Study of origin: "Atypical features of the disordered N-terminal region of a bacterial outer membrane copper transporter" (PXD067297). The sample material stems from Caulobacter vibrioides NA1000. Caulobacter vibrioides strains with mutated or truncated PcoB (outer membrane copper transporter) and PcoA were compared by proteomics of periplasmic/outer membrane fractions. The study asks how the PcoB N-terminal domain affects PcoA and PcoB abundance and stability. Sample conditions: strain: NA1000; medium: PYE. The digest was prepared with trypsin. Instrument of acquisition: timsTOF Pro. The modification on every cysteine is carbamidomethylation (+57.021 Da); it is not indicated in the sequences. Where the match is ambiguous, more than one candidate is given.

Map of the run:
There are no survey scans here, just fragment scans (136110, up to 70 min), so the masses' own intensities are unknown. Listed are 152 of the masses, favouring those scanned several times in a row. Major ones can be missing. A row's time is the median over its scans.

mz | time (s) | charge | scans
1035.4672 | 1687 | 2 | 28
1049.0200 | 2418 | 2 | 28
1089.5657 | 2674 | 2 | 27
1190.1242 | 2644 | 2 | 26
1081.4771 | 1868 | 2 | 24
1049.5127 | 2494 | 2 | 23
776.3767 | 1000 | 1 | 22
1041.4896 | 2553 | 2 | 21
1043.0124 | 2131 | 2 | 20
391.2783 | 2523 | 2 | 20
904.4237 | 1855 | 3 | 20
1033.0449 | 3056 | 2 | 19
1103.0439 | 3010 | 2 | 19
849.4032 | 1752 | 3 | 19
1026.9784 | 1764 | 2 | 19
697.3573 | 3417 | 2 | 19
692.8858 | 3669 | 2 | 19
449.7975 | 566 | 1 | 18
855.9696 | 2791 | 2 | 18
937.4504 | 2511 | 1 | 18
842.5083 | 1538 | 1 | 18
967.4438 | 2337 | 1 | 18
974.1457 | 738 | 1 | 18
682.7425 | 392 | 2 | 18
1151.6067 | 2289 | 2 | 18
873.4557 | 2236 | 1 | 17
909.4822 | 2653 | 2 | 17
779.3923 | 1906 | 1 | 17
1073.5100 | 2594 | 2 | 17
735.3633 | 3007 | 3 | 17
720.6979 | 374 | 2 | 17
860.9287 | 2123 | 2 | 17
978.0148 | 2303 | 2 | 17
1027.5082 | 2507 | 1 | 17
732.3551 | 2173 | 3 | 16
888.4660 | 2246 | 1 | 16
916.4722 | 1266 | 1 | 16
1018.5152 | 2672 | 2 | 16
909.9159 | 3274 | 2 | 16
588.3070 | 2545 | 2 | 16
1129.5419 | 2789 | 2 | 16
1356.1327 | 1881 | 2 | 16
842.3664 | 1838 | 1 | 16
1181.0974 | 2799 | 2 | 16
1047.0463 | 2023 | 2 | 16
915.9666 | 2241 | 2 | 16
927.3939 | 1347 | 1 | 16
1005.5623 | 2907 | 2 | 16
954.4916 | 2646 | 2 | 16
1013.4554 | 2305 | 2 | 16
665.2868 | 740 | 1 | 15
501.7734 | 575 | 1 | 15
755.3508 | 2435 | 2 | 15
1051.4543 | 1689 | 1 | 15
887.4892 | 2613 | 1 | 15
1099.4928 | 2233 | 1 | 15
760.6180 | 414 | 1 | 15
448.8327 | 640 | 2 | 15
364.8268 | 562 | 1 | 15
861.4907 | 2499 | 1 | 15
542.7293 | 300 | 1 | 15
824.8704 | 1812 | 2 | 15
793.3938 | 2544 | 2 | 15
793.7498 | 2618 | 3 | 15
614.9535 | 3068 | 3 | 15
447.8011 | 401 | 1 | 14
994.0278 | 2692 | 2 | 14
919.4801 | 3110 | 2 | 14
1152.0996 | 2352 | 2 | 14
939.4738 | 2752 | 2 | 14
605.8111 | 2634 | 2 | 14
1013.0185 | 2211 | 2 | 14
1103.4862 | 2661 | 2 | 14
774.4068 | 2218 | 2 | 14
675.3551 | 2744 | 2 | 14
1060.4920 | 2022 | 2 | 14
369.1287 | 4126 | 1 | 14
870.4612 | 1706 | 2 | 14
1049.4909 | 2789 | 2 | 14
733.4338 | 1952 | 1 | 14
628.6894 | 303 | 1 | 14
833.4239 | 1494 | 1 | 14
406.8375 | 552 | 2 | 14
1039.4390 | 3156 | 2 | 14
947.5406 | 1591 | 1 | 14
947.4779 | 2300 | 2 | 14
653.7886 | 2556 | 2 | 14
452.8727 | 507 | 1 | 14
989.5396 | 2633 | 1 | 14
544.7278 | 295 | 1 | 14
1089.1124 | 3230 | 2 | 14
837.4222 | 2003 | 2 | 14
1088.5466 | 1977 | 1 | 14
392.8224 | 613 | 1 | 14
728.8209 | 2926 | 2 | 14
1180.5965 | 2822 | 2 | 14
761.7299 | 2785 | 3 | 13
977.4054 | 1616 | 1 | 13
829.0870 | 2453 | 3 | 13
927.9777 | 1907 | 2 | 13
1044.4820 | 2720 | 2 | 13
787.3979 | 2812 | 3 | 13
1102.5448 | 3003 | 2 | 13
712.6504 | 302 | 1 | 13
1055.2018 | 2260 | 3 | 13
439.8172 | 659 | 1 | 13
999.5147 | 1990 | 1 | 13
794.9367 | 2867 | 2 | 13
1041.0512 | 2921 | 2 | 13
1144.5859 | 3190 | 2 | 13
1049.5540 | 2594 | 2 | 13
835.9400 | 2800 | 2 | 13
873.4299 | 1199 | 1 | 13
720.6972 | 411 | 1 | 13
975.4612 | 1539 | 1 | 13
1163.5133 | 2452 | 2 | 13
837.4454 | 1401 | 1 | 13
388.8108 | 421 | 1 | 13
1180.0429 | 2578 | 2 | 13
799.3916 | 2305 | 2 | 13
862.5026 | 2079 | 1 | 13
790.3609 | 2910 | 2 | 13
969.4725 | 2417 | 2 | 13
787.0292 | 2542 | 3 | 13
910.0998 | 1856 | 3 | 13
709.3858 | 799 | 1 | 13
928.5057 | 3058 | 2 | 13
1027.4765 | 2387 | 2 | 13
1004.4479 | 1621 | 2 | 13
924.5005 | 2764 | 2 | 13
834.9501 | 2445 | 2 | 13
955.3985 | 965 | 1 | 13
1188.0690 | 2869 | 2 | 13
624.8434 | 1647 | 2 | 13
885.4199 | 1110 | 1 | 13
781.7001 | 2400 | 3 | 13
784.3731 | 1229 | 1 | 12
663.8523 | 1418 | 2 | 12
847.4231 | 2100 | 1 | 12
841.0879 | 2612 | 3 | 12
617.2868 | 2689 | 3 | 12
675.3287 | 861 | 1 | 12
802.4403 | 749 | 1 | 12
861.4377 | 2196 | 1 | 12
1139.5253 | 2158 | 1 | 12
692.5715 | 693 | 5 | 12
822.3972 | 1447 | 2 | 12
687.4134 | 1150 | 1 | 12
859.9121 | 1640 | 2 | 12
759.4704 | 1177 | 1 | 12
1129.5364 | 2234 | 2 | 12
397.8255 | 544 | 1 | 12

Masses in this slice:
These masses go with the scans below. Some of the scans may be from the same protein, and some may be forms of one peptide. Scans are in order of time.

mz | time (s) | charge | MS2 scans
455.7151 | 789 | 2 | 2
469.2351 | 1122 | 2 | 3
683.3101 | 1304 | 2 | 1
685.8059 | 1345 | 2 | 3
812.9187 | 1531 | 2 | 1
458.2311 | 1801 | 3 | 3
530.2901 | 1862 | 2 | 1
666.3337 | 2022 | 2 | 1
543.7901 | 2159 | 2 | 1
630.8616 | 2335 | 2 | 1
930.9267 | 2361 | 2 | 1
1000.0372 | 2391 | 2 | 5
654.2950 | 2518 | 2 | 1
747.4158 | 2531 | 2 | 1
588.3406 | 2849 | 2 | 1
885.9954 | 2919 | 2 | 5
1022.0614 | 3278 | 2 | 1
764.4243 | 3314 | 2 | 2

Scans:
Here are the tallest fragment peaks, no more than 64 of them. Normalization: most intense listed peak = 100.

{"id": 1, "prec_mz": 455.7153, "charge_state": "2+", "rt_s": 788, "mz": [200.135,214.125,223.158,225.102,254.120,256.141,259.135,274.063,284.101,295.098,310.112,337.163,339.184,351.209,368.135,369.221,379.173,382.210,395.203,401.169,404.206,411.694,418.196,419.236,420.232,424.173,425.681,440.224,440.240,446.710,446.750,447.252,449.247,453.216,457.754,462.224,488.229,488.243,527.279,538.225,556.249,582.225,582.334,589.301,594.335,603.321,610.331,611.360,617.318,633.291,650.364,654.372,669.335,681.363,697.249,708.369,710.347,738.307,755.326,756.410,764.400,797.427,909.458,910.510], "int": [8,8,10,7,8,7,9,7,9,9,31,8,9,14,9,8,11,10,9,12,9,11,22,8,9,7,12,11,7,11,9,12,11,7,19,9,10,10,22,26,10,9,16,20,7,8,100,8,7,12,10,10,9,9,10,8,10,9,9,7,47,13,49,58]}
What it could be:
- GDHLDKPE - 30%
- other - 70%
Fragment ions: 310.112 b3; 418.196 y7-H2O^2+; 446.710 p-H2O^2+; 488.229 y4; 538.225 b5

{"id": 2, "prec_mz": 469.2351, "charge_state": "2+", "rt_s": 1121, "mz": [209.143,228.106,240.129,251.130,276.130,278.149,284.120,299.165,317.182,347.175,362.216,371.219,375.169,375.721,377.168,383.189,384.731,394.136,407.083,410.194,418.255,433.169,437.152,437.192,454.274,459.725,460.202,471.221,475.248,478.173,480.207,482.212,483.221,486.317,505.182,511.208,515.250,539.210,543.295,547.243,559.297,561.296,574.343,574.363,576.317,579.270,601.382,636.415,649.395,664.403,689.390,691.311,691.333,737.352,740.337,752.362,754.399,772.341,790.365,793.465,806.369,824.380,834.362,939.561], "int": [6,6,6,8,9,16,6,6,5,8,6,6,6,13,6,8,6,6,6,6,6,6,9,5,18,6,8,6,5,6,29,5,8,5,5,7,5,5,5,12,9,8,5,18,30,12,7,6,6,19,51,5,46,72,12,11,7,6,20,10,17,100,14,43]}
What it could be:
- LSGTVSDMK - 99%
Fragment ions: 240.129 b3-H2O; 278.149 y2; 375.169 y3-H2O; 433.169 int VSDM; 480.207 y4; 579.270 y5; 737.352 y7; 806.369 y8-H2O; 824.380 y8

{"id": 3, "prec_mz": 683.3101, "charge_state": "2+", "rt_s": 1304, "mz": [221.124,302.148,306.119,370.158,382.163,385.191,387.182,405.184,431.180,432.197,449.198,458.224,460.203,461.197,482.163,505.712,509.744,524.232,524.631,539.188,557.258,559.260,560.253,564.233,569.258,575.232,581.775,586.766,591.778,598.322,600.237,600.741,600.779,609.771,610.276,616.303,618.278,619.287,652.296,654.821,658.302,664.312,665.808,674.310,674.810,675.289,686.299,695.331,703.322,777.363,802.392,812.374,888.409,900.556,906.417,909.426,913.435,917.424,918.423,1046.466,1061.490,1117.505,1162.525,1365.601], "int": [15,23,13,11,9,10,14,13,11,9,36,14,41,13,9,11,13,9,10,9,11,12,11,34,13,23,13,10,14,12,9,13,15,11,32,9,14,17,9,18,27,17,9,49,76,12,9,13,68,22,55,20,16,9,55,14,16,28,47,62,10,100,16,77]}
What it could be:
- FTAEDVKDPGTGE - 99%
Fragment ions: 302.148 b3-H2O; 449.198 b4; 458.224 int DVKD; 460.203 y5; 559.260 y11^2+; 564.233 b5; 575.232 y6; 600.779 b12-H2O^2+; 609.771 y12^2+; 674.310 p-H2O^2+; 674.810 p-NH3^2+; 686.299 y7-NH3; 703.322 y7; 802.392 y8; 888.409 b8-H2O; 906.417 b8; 917.424 y9; 1046.466 y10; 1117.505 y11

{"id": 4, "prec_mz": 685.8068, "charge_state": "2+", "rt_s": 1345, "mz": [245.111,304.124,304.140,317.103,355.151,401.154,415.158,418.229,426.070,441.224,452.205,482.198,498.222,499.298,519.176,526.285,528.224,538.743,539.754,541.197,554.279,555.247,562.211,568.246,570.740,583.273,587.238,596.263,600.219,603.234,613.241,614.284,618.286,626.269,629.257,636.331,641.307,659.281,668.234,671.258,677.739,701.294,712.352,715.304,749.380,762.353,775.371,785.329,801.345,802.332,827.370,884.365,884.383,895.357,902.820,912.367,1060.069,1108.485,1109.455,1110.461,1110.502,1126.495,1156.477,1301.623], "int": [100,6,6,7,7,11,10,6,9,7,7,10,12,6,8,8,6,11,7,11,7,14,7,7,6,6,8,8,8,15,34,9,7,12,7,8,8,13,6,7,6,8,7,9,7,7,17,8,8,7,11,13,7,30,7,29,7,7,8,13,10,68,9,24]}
What it could be:
- ITPDVDADGNQPE - 99%
Fragment ions: 245.111 y2; 526.285 b5; 613.241 int PDVDAD; 641.307 b6; 712.352 b7; 827.370 b8; 884.383 b9; 1108.485 b11-H2O; 1109.455 b11-NH3; 1126.495 b11; 1156.477 y11

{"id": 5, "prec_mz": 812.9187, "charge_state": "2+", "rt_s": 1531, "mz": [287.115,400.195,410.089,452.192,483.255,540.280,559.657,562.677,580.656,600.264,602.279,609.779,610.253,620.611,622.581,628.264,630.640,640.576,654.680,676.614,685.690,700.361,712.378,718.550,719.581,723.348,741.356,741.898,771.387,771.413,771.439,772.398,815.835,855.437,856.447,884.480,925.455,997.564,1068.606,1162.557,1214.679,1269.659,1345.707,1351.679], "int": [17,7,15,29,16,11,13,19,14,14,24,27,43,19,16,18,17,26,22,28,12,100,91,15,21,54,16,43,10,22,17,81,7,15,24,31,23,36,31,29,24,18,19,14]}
What it could be:
- SGGPGGGSAIIAGPDGVQK - 90%
Fragment ions: 452.192 b7-H2O; 610.253 b9-H2O; 628.264 b9; 700.361 y7; 712.378 y16^2+; 723.348 b10-H2O; 741.356 b10; 771.387 y8; 884.480 y9; 925.455 b12; 997.564 y10; 1068.606 y11; 1269.659 y14

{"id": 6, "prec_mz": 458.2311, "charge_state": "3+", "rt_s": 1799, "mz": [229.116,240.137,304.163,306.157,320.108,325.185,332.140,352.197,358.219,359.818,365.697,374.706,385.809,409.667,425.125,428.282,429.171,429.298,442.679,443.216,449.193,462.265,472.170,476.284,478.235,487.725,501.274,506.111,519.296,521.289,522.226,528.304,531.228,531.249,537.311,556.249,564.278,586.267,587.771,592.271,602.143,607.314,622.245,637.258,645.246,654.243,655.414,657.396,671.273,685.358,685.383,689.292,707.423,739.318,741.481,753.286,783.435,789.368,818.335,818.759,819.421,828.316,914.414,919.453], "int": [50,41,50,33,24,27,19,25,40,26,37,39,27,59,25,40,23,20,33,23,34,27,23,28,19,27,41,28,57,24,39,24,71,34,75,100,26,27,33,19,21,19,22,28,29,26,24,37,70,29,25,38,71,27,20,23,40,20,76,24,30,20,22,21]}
What it could be:
- VVLSGVFDHDRE - 99%
Fragment ions: 304.163 y2; 409.667 y6^2+; 487.725 y8^2+; 522.226 y9-H2O^2+; 531.228 y9^2+; 556.249 y4; 587.771 y10^2+; 654.243 y5-NH3; 671.273 y5; 818.335 y6

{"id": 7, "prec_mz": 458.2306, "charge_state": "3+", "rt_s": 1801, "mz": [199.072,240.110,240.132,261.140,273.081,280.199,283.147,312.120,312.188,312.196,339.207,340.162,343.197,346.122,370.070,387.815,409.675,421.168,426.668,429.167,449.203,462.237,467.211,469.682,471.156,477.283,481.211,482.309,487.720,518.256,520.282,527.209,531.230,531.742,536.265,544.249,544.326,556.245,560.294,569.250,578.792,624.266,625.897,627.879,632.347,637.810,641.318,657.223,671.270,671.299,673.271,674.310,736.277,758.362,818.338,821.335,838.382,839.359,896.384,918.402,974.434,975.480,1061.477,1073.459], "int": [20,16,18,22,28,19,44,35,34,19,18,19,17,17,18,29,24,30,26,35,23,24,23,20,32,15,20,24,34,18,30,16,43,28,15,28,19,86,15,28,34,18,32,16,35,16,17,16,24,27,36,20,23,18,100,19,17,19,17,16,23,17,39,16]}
The same precursor as scan 6 and at about the same time. Recurring here: scan 6's y4, y5, y6, y6^2+, y8^2+ and y9^2+.
What it could be:
- VVLSGVFDHDRE - 75%
- other - 25%
Fragment ions: 409.675 y6^2+; 487.720 y8^2+; 531.230 y9^2+; 556.245 y4; 671.270 y5; 818.338 y6; 974.434 y8; 1061.477 y9

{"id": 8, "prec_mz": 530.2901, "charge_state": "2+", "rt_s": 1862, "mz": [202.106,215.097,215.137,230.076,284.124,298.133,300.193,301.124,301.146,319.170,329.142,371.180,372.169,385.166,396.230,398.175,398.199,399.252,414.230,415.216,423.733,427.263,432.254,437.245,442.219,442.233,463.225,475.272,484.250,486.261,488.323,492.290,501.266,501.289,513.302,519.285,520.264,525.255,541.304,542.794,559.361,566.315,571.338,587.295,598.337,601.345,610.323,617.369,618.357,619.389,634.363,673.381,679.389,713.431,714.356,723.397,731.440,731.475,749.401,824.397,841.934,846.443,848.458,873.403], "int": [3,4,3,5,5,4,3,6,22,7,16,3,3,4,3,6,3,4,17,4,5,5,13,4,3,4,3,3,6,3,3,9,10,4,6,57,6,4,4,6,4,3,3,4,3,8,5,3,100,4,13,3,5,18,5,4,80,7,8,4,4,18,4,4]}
What it could be:
- GGDVLVSLGSR - 99%
Fragment ions: 230.076 b3; 319.170 y3; 329.142 b4; 414.230 a5; 432.254 y4; 442.233 b5; 501.266 y5-H2O; 513.302 a6; 519.285 y5; 541.304 b6; 610.323 b7-H2O; 618.357 y6; 713.431 y7-H2O; 723.397 b8-H2O; 731.440 y7

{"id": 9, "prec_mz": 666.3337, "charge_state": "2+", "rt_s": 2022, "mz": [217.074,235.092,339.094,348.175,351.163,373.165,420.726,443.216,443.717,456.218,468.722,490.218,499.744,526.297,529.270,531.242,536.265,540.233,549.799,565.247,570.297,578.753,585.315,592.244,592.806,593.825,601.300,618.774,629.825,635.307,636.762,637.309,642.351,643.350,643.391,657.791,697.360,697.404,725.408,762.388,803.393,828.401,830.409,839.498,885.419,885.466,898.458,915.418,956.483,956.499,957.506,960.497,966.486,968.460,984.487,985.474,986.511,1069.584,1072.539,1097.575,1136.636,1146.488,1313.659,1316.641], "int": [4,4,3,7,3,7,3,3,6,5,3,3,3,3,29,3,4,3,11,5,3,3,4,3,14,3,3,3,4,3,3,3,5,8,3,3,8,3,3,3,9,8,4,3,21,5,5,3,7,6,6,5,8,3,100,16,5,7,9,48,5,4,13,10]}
What it could be:
- GSDLRPAMGVLSE - 99%
Fragment ions: 235.092 y2; 348.175 y3; 443.216 b9^2+; 529.270 b5; 592.806 b12^2+; 635.307 y6; 697.360 b7; 803.393 y8; 828.401 b8; 885.419 b9; 956.499 a10; 957.506 a10 M+1; 966.486 b10-H2O; 984.487 b10; 1069.584 a11; 1097.575 b11

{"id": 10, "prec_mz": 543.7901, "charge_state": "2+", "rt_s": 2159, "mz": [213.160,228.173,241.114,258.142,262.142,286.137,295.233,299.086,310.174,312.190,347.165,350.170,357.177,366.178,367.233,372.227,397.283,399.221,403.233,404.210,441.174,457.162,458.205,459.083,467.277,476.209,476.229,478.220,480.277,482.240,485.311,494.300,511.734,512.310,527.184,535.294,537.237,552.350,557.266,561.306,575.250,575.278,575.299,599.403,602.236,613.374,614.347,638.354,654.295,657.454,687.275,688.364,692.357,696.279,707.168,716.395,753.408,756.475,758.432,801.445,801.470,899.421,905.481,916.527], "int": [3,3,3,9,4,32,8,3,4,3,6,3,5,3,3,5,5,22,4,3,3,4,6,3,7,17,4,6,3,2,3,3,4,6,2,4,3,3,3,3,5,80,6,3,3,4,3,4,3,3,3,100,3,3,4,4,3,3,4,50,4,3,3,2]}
What it could be:
- DGLLLVEDGR - 99%
Fragment ions: 213.160 int LV; 258.142 a3; 286.137 b3; 347.165 y3; 397.283 int GLLL; 399.221 b4; 458.205 y4-H2O; 476.209 y4; 494.300 b5-H2O; 512.310 b5; 557.266 y5-H2O; 575.278 y5; 688.364 y6; 801.445 y7

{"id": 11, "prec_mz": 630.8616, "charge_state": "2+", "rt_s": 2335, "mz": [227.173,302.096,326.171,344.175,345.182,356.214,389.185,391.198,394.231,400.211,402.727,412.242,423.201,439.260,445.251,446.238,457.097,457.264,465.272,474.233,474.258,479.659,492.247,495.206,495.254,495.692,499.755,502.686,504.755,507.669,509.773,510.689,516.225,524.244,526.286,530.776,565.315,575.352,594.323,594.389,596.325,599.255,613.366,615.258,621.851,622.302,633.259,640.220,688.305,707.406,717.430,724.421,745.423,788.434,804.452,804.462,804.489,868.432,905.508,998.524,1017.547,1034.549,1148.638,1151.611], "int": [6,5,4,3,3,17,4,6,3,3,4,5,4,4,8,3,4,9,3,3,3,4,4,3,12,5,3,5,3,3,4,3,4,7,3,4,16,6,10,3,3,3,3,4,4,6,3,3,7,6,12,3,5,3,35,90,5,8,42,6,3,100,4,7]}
What it could be:
- IIETPIVSNFK - 99%
Fragment ions: 227.173 b2; 356.214 b3; 391.198 y3-NH3; 402.727 y7^2+; 457.264 b4; 495.254 y4; 565.315 y10-H2O^2+; 594.323 y5; 621.851 p-H2O^2+; 707.406 y6; 804.462 y7; 905.508 y8; 1034.549 y9

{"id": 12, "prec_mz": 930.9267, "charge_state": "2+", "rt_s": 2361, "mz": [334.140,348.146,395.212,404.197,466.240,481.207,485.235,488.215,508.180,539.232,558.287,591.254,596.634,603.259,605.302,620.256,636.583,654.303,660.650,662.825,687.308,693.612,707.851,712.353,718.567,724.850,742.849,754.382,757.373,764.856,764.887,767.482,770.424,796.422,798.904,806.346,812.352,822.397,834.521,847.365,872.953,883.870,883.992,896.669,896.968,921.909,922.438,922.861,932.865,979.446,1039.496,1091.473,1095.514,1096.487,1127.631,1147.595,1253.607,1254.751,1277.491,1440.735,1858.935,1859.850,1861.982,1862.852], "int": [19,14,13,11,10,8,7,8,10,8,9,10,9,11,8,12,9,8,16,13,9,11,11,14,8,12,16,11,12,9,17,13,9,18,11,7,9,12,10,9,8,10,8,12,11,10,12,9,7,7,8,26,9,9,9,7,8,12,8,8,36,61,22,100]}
What it could be:
- FDAFGATGGSAGGSAIDGFR - 60%
- other - 40%
Fragment ions: 334.140 b3; 481.207 b4; 591.254 b6-H2O; 806.346 b9-H2O; 822.397 y8; 921.909 p-H2O^2+; 1096.487 b13

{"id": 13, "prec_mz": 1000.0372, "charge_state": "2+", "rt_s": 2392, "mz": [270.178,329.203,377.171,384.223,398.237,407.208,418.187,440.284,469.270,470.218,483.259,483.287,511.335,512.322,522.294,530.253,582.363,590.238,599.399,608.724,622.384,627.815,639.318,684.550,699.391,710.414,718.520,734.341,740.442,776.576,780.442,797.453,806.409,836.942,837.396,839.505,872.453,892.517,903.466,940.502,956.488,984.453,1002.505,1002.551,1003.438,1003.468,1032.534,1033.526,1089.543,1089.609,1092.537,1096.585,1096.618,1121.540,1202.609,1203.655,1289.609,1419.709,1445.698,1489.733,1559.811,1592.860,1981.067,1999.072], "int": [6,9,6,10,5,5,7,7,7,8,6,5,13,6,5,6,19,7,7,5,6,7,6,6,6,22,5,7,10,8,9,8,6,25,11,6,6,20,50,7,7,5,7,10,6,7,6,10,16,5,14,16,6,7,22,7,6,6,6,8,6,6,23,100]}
What it could be:
- AVGVIAAQSIGEPGTQLTMR - 99%
Fragment ions: 384.223 int IAAQ; 407.208 y3; 440.284 b5; 582.363 b7; 710.414 b8; 797.453 b9; 806.409 y7; 836.942 y16^2+; 892.517 b10-H2O; 903.466 y8; 1032.534 y9; 1089.543 y10; 1096.585 b12; 1202.609 y11; 1559.811 y15; 1592.860 b17; 1999.072 p

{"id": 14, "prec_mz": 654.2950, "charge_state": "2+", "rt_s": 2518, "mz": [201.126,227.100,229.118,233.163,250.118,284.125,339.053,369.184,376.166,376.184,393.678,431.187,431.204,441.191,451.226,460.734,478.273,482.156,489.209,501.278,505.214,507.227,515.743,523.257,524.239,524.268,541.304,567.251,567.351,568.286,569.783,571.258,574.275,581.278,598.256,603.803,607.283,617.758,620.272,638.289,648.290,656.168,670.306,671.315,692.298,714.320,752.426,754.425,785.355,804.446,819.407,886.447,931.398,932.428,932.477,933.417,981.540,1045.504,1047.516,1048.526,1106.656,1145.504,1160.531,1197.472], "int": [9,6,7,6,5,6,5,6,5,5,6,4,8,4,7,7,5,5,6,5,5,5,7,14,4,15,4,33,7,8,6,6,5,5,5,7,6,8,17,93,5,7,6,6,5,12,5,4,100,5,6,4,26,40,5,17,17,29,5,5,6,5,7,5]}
What it could be:
- HAADTAAFFLDE - 99%
Fragment ions: 229.118 int LD; 284.125 b6^2+; 376.166 y3; 376.184 int FLD; 523.257 b10^2+; 567.251 b6; 620.272 b7-H2O; 638.289 b7; 670.306 y5; 785.355 b8; 932.428 b9; 1045.504 b10; 1160.531 b11

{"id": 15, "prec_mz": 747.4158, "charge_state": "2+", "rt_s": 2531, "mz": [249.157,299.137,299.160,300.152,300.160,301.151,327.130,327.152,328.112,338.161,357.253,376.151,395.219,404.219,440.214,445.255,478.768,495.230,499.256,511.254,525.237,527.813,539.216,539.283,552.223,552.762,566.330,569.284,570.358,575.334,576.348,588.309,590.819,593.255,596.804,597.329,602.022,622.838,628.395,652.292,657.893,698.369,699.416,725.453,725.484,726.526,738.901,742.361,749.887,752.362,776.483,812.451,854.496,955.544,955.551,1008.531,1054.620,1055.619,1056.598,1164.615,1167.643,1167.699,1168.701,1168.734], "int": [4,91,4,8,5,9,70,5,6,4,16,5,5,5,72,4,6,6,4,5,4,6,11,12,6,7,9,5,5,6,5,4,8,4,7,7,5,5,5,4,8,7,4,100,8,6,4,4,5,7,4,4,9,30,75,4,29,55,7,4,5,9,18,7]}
What it could be:
- YYIVTEPGLTPLK - 99%
Fragment ions: 299.137 a2; 327.130 b2; 357.253 y3; 440.214 b3; 527.813 y10^2+; 539.283 b4; 628.395 y6; 725.453 y7; 738.901 p-NH3^2+; 854.496 y8; 955.544 y9; 1054.620 y10; 1167.699 y11

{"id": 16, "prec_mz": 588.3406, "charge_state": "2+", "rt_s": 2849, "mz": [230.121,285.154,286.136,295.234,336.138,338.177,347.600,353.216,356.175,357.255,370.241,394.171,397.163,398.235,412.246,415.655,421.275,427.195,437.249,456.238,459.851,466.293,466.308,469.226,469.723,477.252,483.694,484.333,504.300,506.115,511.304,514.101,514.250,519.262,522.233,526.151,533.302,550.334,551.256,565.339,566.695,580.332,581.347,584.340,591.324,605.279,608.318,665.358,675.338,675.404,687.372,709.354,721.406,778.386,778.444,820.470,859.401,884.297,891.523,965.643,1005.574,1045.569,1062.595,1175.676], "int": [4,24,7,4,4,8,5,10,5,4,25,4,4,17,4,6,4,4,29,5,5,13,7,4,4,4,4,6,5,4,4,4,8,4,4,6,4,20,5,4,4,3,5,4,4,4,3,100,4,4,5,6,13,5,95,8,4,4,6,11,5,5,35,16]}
What it could be:
- IGNLIDIVYR - 99%
Fragment ions: 285.154 b3; 338.177 y2; 370.241 a4; 398.235 b4; 437.249 y3; 533.302 y4-NH3; 550.334 y4; 665.358 y5; 778.444 y6; 891.523 y7; 1005.574 y8; 1045.569 y9-NH3; 1062.595 y9; 1175.676 p

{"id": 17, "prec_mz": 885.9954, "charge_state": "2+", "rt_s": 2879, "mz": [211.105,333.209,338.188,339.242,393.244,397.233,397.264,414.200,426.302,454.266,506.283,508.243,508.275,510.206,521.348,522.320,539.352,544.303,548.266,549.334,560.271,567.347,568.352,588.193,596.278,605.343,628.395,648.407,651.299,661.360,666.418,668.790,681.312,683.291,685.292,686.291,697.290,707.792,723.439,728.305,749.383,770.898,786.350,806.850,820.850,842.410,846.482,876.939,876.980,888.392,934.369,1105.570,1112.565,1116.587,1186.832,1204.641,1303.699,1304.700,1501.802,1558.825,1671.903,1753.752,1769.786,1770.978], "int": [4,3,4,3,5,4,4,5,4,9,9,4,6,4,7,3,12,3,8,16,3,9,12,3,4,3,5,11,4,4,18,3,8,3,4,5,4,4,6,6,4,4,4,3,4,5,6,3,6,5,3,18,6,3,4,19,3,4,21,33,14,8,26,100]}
What it could be:
- VIGPTVVGSDGALVIMSR - 99%
Fragment ions: 454.266 int PTVVG; 506.283 y4; 539.352 a6; 549.334 b6-H2O; 567.347 b6; 605.343 y5; 648.407 b7-H2O; 666.418 b7; 723.439 b8; 770.898 y16-H2O^2+; 846.482 y8; 876.980 p-H2O^2+; 1105.570 y11; 1204.641 y12; 1303.699 y13; 1304.700 y13 M+1; 1501.802 y15; 1558.825 y16; 1671.903 y17; 1770.978 p

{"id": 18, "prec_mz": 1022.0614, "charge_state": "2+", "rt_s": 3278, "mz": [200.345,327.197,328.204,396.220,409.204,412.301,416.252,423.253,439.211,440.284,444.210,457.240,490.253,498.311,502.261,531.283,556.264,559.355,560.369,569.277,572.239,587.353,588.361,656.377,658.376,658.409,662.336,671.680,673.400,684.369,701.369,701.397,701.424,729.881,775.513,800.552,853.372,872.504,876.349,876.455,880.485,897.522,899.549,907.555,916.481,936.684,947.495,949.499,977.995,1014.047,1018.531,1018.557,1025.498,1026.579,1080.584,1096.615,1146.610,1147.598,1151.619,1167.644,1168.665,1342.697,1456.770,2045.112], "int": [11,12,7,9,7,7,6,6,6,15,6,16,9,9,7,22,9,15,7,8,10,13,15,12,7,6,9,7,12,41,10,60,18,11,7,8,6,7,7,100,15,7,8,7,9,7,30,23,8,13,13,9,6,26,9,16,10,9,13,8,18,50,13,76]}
What it could be:
- VLNIFNPVQAAPTFDQIR - 90%
Fragment ions: 327.197 b3; 396.220 int PVQA; 423.253 b4-NH3; 440.284 b4; 531.283 y4; 559.355 a5; 587.353 b5; 673.400 a6; 684.369 b6-NH3; 701.397 b6; 876.455 y7; 880.485 b8-NH3; 897.522 b8; 947.495 y8; 1018.531 y9; 1096.615 b10; 1146.610 y10; 1167.644 b11; 1342.697 y12; 1456.770 y13

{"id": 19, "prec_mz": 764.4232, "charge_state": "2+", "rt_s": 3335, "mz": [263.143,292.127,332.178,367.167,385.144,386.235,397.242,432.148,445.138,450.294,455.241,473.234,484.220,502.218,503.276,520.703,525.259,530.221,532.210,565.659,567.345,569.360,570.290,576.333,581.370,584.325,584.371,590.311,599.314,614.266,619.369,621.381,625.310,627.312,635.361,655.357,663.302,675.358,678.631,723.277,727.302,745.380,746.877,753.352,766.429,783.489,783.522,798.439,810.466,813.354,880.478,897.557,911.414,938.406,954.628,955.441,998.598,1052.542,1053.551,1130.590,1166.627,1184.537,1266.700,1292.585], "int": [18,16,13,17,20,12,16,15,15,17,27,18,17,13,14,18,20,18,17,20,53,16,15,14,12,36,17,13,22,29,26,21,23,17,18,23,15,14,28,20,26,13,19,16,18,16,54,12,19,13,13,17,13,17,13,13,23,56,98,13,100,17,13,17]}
What it could be:
- VIGPTVVGSDGALVIM - 75%
- other - 25%
Fragment ions: 263.143 y2; 397.242 int PTVV; 567.345 b6; 810.466 b9; 1053.551 b12; 1166.627 b13

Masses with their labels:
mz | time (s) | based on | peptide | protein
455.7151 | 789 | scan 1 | GDHLDKPE (only a guess) | rpoC, if the peptide is right
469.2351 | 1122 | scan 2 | LSGTVSDMK | rpoC
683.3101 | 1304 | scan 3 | FTAEDVKDPGTGE | rpoC
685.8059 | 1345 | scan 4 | ITPDVDADGNQPE | rpoC
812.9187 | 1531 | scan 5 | SGGPGGGSAIIAGPDGVQK | Type II secretion pathway protein C (A0A0H3C2Y0)
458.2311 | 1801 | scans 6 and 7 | VVLSGVFDHDRE | SURF1-like protein (A0A0H3CAG2)
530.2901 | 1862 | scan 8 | GGDVLVSLGSR | rpoC
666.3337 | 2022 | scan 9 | GSDLRPAMGVLSE | rpoC
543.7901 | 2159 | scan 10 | DGLLLVEDGR | Guanine deaminase (A0A0H3CCV3)
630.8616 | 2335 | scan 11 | IIETPIVSNFK | rpoC
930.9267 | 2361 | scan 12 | FDAFGATGGSAGGSAIDGFR (uncertain) | Type II secretion pathway protein C (A0A0H3C2Y0), if the peptide is right
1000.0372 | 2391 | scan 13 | AVGVIAAQSIGEPGTQLTMR | rpoC
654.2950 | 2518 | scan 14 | HAADTAAFFLDE | Guanine deaminase (A0A0H3CCV3)
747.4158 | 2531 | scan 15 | YYIVTEPGLTPLK | rpoC
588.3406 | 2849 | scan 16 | IGNLIDIVYR | rpoC
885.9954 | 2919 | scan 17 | VIGPTVVGSDGALVIMSR | rpoC
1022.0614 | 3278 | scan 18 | VLNIFNPVQAAPTFDQIR | rpoC
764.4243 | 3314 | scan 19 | VIGPTVVGSDGALVIM (uncertain) | rpoC, if the peptide is right

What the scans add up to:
- Scans 2, 3, 4, 8, 9, 11, 13, 15, 16, 17 and 18: 11 peptides of DNA-directed RNA polymerase subunit beta' (rpoC, Q9AAU1). These scans cover residues 5-22, 144-156, 207-215, 601-610, 750-760, 824-834, 839-851, 910-929, 955-972, 1063-1075 and 1168-1180 of its 1396 residues. Scans 1 and 19 may belong here too.
- Scans 10 and 14: 2 peptides of Guanine deaminase (CCNA_02699, A0A0H3CCV3). These scans cover residues 28-37 and 108-119 of its 428 residues.